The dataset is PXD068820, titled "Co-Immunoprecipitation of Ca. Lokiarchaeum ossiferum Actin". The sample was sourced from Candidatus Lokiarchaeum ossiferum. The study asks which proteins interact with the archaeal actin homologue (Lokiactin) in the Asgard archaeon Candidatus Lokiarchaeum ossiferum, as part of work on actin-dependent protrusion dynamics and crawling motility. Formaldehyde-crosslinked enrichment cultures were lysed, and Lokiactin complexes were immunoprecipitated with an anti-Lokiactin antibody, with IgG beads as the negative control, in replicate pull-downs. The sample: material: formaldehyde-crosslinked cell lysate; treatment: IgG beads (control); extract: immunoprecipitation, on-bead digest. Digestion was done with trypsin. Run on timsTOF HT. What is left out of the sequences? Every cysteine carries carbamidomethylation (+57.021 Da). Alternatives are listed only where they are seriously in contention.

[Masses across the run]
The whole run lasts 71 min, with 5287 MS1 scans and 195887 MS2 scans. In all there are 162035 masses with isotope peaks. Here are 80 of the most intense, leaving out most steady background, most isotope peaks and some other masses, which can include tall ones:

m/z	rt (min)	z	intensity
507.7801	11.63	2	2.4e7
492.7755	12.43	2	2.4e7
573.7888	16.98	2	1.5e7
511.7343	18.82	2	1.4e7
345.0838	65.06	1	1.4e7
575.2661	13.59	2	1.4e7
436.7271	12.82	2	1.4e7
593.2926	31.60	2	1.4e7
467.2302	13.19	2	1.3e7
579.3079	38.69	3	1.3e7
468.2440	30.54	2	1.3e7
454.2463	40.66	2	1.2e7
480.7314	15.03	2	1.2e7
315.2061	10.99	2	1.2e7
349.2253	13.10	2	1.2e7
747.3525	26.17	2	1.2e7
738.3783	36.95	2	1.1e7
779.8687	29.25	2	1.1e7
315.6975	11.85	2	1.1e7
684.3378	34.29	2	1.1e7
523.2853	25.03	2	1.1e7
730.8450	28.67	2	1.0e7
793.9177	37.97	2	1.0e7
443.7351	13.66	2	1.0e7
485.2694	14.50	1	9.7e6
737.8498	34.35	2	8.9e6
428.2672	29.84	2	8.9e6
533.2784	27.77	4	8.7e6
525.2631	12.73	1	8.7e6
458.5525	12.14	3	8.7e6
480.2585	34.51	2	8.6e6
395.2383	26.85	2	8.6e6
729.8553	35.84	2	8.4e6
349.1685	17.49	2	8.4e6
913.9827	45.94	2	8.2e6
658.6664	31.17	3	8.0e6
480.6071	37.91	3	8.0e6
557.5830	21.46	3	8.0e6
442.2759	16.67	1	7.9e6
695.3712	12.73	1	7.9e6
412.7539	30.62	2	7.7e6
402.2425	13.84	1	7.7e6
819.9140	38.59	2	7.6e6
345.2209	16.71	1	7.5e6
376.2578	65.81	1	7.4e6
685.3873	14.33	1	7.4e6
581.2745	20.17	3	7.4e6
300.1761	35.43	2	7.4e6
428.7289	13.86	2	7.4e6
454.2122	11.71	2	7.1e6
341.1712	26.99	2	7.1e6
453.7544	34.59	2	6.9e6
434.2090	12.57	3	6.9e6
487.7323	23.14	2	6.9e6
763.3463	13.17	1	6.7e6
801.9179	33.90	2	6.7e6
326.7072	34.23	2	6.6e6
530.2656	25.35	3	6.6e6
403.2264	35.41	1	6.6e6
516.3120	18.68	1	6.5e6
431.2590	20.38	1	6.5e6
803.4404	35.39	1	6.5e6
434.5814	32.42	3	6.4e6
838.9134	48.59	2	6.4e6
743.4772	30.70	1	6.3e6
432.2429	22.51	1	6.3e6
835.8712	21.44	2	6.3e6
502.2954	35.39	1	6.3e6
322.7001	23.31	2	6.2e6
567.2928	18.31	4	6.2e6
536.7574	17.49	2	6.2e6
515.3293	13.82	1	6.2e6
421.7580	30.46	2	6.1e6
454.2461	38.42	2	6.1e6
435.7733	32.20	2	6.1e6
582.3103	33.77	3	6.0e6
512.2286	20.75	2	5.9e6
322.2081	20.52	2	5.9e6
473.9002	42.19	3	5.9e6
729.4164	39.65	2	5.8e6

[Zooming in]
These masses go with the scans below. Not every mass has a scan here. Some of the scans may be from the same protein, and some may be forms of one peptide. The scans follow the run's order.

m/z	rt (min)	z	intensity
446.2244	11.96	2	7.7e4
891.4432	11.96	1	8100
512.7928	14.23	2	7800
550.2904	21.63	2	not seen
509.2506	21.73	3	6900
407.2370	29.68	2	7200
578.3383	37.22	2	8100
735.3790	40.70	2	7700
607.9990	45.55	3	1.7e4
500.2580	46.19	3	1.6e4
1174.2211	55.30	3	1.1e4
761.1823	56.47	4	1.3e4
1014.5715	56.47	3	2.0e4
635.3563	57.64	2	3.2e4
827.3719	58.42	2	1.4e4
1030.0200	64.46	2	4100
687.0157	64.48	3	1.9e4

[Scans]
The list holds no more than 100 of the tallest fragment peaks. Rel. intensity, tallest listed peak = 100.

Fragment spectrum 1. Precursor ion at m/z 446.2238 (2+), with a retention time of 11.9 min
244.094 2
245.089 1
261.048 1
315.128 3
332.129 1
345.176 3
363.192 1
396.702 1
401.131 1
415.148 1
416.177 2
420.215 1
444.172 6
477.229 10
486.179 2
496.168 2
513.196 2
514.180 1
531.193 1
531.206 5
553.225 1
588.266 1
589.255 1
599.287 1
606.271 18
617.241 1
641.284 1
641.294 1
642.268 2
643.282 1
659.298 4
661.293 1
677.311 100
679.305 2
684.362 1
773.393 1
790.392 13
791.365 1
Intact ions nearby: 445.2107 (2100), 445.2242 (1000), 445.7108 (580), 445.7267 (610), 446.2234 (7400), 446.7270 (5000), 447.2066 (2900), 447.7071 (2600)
Candidate sequences: {"TLAENESK": "99%"}
Fragment assignments:
internal EN 244.09
internal AEN 315.13
y3-H2O 345.18
internal AENE 444.17
y4 477.23
y5-H2O 588.27
y5 606.27
y6-H2O 659.30
y6 677.31
y7 790.39

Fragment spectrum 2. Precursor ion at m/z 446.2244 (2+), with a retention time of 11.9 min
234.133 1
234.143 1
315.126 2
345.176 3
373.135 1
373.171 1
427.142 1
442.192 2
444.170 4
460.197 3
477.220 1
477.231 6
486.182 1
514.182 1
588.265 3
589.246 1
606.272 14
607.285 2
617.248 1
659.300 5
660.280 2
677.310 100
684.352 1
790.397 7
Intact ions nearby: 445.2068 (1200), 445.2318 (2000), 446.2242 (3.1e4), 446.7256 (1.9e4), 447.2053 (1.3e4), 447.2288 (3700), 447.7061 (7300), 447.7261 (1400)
Same precursor as scan 1 and at about the same time. Recurring here: scan 1's y4, y5, y6 and y7.
Candidate sequences: {"TLAENESK": "99%"}
Fragment assignments:
y2 234.14
y3-H2O 345.18
internal ENE 373.14
internal AENE 444.17
y4-NH3 460.20
y4 477.23
y5-H2O 588.27
y5-NH3 589.25
y5 606.27
y6-H2O 659.30
y6-NH3 660.28
y6 677.31
y7 790.40

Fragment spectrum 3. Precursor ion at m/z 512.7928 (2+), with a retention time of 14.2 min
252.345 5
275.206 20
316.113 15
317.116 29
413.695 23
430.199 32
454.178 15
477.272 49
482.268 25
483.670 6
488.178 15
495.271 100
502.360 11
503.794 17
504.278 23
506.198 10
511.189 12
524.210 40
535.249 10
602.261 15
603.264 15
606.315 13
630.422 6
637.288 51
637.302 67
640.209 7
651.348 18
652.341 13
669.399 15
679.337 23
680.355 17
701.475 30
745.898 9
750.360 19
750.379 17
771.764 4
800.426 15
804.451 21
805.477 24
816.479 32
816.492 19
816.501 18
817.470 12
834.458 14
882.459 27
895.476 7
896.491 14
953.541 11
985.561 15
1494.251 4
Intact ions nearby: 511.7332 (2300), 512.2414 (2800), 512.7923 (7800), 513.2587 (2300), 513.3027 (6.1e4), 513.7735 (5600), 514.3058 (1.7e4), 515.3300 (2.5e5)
Candidate sequences: {"AHDAELIKK": "98%"}
Fragment assignments:
y2 275.21
internal DAE 316.11
y8++ 477.27
p-H2O++ 503.79
p-NH3++ 504.28
b5-H2O 506.20
b5 524.21
y5 630.42
b6 637.29
b7 750.38
y7 816.48
y8 953.54

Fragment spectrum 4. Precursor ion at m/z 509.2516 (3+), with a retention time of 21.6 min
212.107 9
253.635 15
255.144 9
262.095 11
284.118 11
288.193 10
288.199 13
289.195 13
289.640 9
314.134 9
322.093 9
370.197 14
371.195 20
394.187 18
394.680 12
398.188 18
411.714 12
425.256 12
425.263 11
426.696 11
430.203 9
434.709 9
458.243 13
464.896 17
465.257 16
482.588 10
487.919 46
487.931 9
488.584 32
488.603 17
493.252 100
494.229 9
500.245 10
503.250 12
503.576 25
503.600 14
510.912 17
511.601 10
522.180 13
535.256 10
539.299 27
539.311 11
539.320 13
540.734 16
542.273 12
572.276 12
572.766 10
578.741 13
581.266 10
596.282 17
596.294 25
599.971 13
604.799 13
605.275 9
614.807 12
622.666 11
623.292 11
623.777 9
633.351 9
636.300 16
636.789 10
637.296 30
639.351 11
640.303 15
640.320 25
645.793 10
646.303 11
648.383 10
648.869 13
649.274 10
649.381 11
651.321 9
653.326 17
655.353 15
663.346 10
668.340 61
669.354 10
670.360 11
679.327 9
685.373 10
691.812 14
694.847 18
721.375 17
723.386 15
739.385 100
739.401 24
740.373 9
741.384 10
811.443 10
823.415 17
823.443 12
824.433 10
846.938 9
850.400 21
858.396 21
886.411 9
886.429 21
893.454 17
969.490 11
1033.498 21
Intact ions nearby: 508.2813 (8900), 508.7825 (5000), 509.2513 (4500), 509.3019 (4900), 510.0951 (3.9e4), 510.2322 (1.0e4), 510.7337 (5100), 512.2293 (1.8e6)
Candidate sequences: {"HVQQFM(+15.99)AENHLR": "99%"}
Fragment assignments:
y2 288.20
y6++ 370.20
b6++ 394.19
y3 425.26
y7-H2O++ 434.71
a4 465.26
p-CH4SO+++ 487.92
b4 493.25
b8++ 494.23
p-H2O+++ 503.25
p-NH3+++ 503.58
y4 539.31
y9-H2O++ 572.28
y9-NH3++ 572.77
y9++ 581.27
b5-NH3 623.29
y10-H2O++ 636.30
y10-NH3++ 636.79
b5 640.32
y5-NH3 651.32
y5 668.34
y11++ 694.85
y6-H2O 721.38
y6 739.39
b7 858.40
y7 886.43
y8-CH4SO 969.49
y8 1033.50

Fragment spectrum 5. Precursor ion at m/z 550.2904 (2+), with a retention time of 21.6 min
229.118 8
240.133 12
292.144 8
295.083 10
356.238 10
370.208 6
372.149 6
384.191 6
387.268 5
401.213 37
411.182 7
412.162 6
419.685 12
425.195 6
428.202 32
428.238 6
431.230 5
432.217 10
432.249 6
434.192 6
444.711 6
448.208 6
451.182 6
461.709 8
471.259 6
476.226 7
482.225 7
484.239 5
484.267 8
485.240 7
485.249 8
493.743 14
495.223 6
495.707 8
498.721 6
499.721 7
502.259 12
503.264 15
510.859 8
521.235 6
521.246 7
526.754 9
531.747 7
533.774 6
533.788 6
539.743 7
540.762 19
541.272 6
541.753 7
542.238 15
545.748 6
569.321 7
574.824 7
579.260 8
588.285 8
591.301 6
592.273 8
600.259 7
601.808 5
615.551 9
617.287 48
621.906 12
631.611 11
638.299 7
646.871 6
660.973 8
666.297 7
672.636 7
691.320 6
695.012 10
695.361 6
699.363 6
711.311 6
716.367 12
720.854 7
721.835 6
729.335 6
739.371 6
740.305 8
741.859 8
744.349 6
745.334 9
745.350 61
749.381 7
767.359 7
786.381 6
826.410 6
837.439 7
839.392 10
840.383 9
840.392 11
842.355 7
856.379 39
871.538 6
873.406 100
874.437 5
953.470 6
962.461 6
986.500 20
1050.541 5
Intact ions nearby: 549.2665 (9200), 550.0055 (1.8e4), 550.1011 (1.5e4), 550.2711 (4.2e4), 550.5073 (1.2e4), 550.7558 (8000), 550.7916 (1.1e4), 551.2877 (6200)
Candidate sequences: {"LLQQDTPER": "99%"}
Fragment assignments:
internal LQQ 370.21
internal QQD 372.15
y3-NH3 384.19
y3 401.21
y7-H2O++ 428.20
y4-NH3 485.24
y8++ 493.74
y4 502.26
y5-NH3 600.26
y5 617.29
b6 699.36
y6 745.35
y7-NH3 856.38
y7 873.41
y8 986.50

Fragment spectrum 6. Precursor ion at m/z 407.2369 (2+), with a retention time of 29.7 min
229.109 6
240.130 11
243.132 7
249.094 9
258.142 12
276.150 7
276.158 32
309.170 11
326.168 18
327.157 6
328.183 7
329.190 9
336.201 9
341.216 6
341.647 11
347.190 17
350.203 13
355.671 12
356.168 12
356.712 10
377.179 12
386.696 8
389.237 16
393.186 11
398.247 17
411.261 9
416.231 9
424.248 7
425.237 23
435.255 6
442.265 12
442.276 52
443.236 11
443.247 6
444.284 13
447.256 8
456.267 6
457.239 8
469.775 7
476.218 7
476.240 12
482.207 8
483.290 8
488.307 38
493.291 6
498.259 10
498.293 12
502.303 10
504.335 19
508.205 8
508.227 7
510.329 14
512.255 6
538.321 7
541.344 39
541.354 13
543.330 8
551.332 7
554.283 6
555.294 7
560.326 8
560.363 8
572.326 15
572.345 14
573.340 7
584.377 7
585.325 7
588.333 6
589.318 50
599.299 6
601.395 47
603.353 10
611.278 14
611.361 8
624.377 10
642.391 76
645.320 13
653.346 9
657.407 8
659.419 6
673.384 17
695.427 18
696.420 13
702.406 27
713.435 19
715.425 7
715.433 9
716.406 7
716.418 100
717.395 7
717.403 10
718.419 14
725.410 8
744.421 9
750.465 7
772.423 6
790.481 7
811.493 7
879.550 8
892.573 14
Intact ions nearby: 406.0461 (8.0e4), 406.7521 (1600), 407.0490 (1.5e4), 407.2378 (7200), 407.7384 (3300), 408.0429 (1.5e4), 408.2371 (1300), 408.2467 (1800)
Candidate sequences: {"PDIVLEK": "98%"}
Fragment assignments:
y2-H2O 258.14
y2 276.16
b3 326.17
internal DIV 328.18
y6-NH3++ 350.20
y3 389.24
b4 425.24
y4 488.31
a5 510.33
b5 538.32
y5 601.40
y6 716.42

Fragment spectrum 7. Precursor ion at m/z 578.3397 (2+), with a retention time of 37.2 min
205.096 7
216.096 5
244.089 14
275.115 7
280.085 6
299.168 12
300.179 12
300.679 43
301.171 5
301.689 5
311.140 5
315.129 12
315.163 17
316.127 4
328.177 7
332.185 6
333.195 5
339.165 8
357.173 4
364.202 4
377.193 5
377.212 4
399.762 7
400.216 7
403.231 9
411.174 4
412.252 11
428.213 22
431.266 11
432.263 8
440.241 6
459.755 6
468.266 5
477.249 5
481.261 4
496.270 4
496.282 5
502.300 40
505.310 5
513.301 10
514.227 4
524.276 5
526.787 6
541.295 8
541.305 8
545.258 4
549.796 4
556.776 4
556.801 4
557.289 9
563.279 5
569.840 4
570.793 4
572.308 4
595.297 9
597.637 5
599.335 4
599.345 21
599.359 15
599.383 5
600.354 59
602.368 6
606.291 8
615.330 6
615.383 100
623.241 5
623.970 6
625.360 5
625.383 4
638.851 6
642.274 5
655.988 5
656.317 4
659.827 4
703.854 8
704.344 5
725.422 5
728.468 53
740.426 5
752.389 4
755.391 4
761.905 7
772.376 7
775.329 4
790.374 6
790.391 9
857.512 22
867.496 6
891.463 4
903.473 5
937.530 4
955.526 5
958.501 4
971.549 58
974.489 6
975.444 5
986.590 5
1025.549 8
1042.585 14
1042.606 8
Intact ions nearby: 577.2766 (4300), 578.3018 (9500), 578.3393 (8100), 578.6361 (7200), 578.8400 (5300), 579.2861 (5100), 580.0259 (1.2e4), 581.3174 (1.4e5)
Candidate sequences: {"IANELLAVQGK": "99%"}
Fragment assignments:
b3 299.17
internal ANE 315.13
y3-NH3 315.16
a4 400.22
b4 428.21
y4 431.27
y5 502.30
a5 513.30
b5-NH3 524.28
b5 541.30
y6 615.38
b7 725.42
y7 728.47
y8 857.51
y9 971.55
y10-NH3 1025.55
y10 1042.59

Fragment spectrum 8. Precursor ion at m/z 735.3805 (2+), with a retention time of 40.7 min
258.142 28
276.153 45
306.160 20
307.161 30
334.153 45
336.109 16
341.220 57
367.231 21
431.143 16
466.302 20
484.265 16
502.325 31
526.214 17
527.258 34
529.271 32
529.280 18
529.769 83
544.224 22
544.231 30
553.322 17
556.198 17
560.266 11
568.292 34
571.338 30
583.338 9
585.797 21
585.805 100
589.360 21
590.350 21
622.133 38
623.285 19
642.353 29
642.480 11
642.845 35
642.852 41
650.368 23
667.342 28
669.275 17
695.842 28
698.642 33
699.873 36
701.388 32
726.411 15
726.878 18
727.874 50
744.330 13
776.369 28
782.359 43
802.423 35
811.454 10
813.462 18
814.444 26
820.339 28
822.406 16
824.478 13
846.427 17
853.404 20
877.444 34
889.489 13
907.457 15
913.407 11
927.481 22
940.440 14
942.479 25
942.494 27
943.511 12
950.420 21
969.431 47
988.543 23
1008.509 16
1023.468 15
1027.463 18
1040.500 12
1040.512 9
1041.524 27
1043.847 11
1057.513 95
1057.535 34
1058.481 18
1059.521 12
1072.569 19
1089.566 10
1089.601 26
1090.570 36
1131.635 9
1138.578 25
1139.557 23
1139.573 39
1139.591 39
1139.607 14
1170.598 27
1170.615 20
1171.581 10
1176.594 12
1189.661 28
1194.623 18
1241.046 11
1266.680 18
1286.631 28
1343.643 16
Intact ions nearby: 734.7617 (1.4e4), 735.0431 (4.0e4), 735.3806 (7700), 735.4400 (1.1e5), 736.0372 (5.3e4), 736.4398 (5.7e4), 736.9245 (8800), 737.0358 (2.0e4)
Candidate sequences: {"ADLIDESHSLIEK": "99%"}
Fragment assignments:
y2-H2O 258.14
y2 276.15
y4 502.33
y9++ 529.27
y5-H2O 571.34
y10++ 585.81
y5 589.36
y11++ 642.35
y11++ isotope 642.85
y12++ 699.87
y6 726.41
p-NH3++ 726.88
b7 744.33
y7 813.46
y8 942.49
b9-H2O 950.42
y9-NH3 1040.50
y9 1057.51
y10 1170.60
b11-H2O 1176.59
b11 1194.62
y11-NH3 1266.68

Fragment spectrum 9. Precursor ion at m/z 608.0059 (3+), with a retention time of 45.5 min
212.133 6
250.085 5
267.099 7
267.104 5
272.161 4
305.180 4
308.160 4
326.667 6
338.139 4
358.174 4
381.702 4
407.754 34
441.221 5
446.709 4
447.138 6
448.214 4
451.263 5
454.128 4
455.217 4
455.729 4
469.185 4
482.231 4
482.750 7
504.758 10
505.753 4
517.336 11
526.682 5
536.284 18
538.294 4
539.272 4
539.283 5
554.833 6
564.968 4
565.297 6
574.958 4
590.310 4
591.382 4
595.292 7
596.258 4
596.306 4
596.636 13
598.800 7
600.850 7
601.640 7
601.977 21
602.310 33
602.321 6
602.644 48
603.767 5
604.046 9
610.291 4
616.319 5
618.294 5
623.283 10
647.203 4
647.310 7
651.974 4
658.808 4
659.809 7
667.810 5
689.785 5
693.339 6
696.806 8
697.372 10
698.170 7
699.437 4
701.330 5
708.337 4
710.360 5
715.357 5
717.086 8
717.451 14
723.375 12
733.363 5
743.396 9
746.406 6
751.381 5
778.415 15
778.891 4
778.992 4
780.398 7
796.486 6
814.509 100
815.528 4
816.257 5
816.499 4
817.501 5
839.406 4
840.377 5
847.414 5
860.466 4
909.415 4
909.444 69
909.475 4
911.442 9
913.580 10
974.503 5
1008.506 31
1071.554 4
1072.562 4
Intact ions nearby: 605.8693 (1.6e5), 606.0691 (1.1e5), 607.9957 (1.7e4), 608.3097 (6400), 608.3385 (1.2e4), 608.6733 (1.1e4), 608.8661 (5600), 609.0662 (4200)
Candidate sequences: {"SLLHSNAGEVPSILVGTK": "99%"}
Fragment assignments:
y3 305.18
b8-H2O++ 381.70
y8++ 407.75
b9-NH3++ 446.71
b4 451.26
b9++ 455.22
b10++ 504.76
y5 517.34
b5 538.29
p-NH3+++ 602.32
y7-H2O 699.44
y7 717.45
b7 723.38
y15-NH3++ 746.41
b8 780.40
y8-H2O 796.49
y8 814.51
b9 909.44
y9 913.58
b10 1008.51

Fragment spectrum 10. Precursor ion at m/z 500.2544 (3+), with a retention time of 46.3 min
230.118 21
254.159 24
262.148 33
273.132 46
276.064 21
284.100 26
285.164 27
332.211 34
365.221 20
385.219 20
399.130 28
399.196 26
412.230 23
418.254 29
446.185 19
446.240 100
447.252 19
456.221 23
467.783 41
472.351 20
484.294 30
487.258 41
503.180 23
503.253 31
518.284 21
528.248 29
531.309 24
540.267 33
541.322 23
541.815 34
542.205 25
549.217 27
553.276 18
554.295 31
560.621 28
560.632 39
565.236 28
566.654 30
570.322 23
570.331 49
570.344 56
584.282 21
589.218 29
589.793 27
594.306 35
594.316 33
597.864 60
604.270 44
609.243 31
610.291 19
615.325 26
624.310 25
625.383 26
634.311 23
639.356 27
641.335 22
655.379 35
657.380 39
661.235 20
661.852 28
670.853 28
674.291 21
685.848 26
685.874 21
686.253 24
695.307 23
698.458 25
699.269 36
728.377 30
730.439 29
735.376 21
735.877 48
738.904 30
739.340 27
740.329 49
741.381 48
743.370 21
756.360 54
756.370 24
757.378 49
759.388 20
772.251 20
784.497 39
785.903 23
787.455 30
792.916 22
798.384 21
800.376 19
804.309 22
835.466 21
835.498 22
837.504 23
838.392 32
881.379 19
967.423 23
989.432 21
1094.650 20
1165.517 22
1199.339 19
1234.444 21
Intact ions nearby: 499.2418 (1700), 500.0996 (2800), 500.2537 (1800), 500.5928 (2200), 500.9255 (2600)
Candidate sequences: {"RQNIEDFFDVGR at M+3": "25%"}
Fragment assignments:
b2 285.16
y4 446.24
y9-H2O++ 540.27
b5-NH3 624.31
b5 641.34
b6-NH3 739.34
b6 756.36
y8-NH3 967.42
b9 1165.52

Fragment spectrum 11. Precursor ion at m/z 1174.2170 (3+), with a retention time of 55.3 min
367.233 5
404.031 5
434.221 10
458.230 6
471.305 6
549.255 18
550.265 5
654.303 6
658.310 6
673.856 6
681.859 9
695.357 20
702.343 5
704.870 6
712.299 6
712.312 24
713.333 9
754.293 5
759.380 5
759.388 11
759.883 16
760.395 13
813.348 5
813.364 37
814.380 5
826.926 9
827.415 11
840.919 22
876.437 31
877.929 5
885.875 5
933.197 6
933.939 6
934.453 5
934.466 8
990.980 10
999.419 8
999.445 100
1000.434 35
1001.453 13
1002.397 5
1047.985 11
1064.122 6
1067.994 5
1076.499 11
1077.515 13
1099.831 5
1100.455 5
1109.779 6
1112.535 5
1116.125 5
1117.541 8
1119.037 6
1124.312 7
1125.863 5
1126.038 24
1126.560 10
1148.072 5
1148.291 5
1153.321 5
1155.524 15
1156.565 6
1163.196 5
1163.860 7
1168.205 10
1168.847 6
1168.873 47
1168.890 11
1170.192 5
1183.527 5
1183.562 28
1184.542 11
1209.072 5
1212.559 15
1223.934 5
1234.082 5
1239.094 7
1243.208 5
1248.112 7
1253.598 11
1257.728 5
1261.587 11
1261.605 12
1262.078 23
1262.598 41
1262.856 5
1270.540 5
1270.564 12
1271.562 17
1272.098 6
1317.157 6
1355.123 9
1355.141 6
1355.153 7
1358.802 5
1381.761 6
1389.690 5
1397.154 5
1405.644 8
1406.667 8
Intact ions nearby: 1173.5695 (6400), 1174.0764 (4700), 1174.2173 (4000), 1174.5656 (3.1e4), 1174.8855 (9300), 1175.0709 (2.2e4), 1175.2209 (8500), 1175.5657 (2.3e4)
Candidate sequences: {"TAGRRGSGHSESSDSEVHSGVSHTHSGHTYGQAR at M+2": "60%"}
Fragment assignments:
y6 695.36
y7-H2O 814.38
b12 1183.56
b13 1270.56
b13 isotope 1271.56

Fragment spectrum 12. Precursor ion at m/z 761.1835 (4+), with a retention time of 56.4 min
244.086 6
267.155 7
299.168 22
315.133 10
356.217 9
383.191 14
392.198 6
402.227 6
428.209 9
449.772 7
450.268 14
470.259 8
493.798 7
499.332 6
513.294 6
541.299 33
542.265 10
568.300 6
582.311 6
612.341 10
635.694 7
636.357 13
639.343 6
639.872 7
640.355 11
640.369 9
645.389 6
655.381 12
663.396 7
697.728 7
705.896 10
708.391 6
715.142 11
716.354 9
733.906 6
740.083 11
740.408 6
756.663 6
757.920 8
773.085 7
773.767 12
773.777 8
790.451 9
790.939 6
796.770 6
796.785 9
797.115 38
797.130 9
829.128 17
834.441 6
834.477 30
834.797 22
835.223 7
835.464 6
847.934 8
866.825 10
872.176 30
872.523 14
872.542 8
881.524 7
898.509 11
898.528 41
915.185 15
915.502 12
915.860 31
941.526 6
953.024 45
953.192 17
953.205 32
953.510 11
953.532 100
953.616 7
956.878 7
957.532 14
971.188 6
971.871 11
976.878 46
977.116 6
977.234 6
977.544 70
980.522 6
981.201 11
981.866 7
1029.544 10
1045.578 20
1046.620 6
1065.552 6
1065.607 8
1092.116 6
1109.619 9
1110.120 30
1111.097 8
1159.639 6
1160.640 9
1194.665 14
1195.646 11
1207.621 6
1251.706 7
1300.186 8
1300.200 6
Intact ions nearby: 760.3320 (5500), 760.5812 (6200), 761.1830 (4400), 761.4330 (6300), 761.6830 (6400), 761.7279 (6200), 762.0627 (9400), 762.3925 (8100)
Compared with scan 7, the neutral mass is about 1886.04 Da heavier. The peaks in common include that scan's b3, b4 and b5.
Candidate sequences: {"IANELLAVQGKPIDIGGYYKPVEELAIK": "90%"}
Fragment assignments:
b3 299.17
internal ANE 315.13
internal ELL 356.22
b4 428.21
y8++ 449.77
internal NELL 470.26
b5 541.30
internal PVEEL 568.30
y17+++ 635.69
b7-NH3 708.39
y13++ 733.91
y20+++ 740.08
p-H2O++++ 756.66
y21+++ 773.09
y14++ 790.45
y22+++ 796.77
y23+++ 834.48
y24+++ 872.18
y8 898.53
y25+++ 915.19
y17++ 953.02
y26+++ 953.19
y27+++ 976.88
y19++ 1045.58
y20++ 1109.62
y22++ 1194.67

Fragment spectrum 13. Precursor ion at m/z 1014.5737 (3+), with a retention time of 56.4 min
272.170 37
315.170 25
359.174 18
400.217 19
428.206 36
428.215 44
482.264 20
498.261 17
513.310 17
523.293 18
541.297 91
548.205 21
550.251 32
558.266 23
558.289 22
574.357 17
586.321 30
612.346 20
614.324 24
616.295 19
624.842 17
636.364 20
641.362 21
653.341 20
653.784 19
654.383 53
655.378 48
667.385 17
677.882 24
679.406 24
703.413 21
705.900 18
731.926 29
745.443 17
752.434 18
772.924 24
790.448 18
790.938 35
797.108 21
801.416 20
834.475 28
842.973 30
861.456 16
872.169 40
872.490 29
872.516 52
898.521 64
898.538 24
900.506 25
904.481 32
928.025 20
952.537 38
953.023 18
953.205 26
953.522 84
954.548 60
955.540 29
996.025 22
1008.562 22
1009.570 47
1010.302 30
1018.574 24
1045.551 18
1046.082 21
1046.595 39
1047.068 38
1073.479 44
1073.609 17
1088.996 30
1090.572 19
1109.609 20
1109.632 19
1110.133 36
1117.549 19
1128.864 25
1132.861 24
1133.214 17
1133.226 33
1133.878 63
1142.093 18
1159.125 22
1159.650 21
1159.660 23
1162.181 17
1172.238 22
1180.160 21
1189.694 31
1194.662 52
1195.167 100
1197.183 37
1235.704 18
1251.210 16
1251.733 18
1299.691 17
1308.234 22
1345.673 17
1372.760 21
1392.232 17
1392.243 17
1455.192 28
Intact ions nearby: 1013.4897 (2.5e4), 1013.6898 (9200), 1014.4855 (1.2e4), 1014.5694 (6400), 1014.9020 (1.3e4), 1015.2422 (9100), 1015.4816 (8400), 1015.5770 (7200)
The same neutral mass as scan 12, in a different charge state and at about the same time. The peaks in common include that scan's b4, b5, y8, y14++, y17++, y20++ and y22++.
Candidate sequences: {"IANELLAVQGKPIDIGGYYKPVEELAIK": "99%"}
Fragment assignments:
a4 400.22
b4 428.22
b5-H2O 523.29
b5 541.30
b6-H2O 636.36
b6 654.38
b14++ 731.93
y14++ 790.45
y8 898.52
y16++ 904.48
b9 952.54
y17++ 953.02
b19++ 1008.56
b10 1009.57
y20++ 1109.61
y21++ 1159.13
y10 1189.69
y22++ 1194.66
y22++ isotope 1195.17
y23++ 1251.21
b24++ 1299.69

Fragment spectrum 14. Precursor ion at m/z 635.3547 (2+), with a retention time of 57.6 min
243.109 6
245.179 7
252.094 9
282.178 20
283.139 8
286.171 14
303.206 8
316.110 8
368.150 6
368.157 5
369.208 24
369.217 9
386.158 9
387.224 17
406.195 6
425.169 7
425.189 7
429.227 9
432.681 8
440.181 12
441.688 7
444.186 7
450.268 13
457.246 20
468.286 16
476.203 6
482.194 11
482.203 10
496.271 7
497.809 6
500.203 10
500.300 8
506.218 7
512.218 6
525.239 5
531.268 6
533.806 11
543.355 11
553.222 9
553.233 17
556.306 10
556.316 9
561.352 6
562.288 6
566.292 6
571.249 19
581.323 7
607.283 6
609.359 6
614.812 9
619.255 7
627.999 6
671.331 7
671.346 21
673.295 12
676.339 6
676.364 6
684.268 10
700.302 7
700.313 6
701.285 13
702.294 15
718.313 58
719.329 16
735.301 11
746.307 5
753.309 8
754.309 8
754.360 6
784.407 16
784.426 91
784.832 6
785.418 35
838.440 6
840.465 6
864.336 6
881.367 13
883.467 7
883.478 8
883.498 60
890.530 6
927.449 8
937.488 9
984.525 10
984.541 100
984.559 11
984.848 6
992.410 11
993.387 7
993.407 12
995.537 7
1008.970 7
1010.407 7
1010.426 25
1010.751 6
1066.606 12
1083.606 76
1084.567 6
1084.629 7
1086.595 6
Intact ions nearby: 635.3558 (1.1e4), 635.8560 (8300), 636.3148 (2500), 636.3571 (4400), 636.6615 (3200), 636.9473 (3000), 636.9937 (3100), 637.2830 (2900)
Candidate sequences: {"SVVTVIDVFYK": "99%"}
Fragment assignments:
b3 286.17
b4-H2O 369.22
b4 387.22
y3 457.25
b5-H2O 468.29
internal DVFY 525.24
y4 556.32
y5 671.35
y6 784.43
y7 883.50
y8 984.54
y9 1083.61

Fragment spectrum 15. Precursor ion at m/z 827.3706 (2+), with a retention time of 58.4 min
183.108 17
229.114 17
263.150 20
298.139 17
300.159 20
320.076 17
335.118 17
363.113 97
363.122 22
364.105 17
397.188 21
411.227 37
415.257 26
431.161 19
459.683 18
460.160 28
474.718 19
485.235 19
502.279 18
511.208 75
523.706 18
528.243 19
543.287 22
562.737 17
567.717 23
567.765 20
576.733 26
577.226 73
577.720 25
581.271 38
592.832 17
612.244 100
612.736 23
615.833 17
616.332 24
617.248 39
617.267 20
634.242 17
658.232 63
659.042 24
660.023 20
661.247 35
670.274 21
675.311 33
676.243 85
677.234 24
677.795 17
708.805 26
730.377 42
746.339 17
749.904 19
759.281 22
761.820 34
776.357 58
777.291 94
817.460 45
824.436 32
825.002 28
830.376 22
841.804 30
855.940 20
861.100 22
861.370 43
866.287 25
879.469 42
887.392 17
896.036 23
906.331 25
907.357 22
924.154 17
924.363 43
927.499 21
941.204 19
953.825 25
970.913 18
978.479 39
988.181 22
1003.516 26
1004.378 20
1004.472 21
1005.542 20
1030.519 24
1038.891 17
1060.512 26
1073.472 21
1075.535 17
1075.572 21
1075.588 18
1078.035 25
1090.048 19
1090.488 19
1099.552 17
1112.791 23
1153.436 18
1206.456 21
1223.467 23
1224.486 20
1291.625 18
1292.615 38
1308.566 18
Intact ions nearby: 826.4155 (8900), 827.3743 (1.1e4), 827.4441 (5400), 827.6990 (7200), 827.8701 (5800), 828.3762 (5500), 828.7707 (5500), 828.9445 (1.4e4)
Candidate sequences: {"AMCPSETFNNALDAL": "99%"}
Fragment assignments:
y3-H2O 300.16
a3 335.12
b3 363.11
b4 460.16
y5 502.28
y6 616.33
b6-H2O 658.23
b6 676.24
y7 730.38
b7-H2O 759.28
b7 777.29
b8-H2O 906.33
b8 924.36
y9 978.48
y10-NH3 1090.49
b11-NH3 1206.46
b11 1223.47
y12 1291.63

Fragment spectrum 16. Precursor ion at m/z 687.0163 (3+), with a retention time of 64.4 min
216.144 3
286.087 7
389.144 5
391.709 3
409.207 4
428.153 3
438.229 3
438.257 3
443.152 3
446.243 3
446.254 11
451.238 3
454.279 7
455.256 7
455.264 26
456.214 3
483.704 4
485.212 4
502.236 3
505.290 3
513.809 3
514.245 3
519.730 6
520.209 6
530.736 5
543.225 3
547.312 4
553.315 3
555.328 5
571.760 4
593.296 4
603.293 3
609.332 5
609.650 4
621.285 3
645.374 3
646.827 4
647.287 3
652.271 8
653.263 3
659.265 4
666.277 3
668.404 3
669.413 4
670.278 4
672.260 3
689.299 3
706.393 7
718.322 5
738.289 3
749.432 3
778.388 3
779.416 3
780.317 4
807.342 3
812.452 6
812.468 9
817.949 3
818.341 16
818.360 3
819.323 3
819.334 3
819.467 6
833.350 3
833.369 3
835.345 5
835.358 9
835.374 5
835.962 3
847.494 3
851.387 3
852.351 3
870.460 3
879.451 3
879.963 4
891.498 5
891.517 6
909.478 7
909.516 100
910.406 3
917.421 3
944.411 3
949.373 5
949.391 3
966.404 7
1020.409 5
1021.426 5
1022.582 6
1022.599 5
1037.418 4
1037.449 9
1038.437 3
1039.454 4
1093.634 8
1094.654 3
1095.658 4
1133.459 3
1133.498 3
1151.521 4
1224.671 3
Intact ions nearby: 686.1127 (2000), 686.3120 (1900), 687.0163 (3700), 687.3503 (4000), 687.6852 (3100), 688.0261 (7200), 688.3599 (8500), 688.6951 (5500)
Candidate sequences: {"WDSLGEFMALPGSLTHIGK": "99%"}
Fragment assignments:
b3 389.14
y9-H2O++ 446.25
y4 454.28
y9++ 455.26
b4 502.24
y11++ 547.31
y5 555.33
y6 668.40
b6-H2O 670.28
y15++ 779.42
y8 812.47
b7 835.36
y16++ 835.96
y17-H2O++ 870.46
y17++ 879.45
y9-H2O 891.50
y9 909.52
b8 966.40
y10 1022.60
b9 1037.45
y11 1093.63
y12 1224.67

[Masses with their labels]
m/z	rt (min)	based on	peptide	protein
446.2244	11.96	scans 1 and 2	TLAENESK	Isocitrate dehydrogenase (NADP(+)) (A0ABY6HMJ4)
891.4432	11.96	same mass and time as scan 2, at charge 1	TLAENESK	Isocitrate dehydrogenase (NADP(+)) (A0ABY6HMJ4)
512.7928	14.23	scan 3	AHDAELIKK	Isocitrate dehydrogenase (NADP(+)) (A0ABY6HMJ4)
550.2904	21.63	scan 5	LLQQDTPER	Trehalose/maltose import ATP-binding protein MalK (A0ABY6HV50)
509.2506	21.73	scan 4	HVQQFM(+15.99)AENHLR	Isocitrate dehydrogenase (NADP(+)) (A0ABY6HMJ4)
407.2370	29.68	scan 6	PDIVLEK	Trehalose/maltose import ATP-binding protein MalK (A0ABY6HV50)
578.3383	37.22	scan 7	IANELLAVQGK	Isocitrate dehydrogenase (NADP(+)) (A0ABY6HMJ4)
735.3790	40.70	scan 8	ADLIDESHSLIEK	GTP-binding protein (A0ABY6HVE7)
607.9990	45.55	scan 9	SLLHSNAGEVPSILVGTK	GTP-binding protein (A0ABY6HVE7)
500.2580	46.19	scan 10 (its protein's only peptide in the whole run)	RQNIEDFFDVGR at M+3 (only a guess)	Isopropylmalate/citramalate isomerase large subunit (A0ABY6HV30), if the peptide is right (rests on one peptide)
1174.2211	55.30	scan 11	TAGRRGSGHSESSDSEVHSGVSHTHSGHTYGQAR at M+2 (uncertain)	FLG2 of Homo sapiens, a contaminant, if the peptide is right
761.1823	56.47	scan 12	IANELLAVQGKPIDIGGYYKPVEELAIK	Isocitrate dehydrogenase (NADP(+)) (A0ABY6HMJ4)
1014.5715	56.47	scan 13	IANELLAVQGKPIDIGGYYKPVEELAIK	Isocitrate dehydrogenase (NADP(+)) (A0ABY6HMJ4)
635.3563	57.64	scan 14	SVVTVIDVFYK	FLG2 of Homo sapiens, a contaminant
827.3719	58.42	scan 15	AMCPSETFNNALDAL	Isocitrate dehydrogenase (NADP(+)) (A0ABY6HMJ4)
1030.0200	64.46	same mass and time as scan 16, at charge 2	WDSLGEFMALPGSLTHIGK	Isocitrate dehydrogenase (NADP(+)) (A0ABY6HMJ4)
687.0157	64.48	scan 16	WDSLGEFMALPGSLTHIGK	Isocitrate dehydrogenase (NADP(+)) (A0ABY6HMJ4)

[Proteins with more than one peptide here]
- Scans 1, 2, 3, 4, 7, 12, 13, 15 and 16: 7 peptides of Isocitrate dehydrogenase (NADP(+)) (NEF87_000071, A0ABY6HMJ4). These scans cover residues 497-505, 593-623 and 694-744 of its 744 residues.
- Scans 5 and 6: 2 peptides of Trehalose/maltose import ATP-binding protein MalK (NEF87_002756, A0ABY6HV50). These scans cover residues 2-8 and 213-221 of its 379 residues.
- Scans 8 and 9: 2 peptides of GTP-binding protein (NEF87_003777, A0ABY6HVE7). These scans cover residues 116-146 of its 197 residues.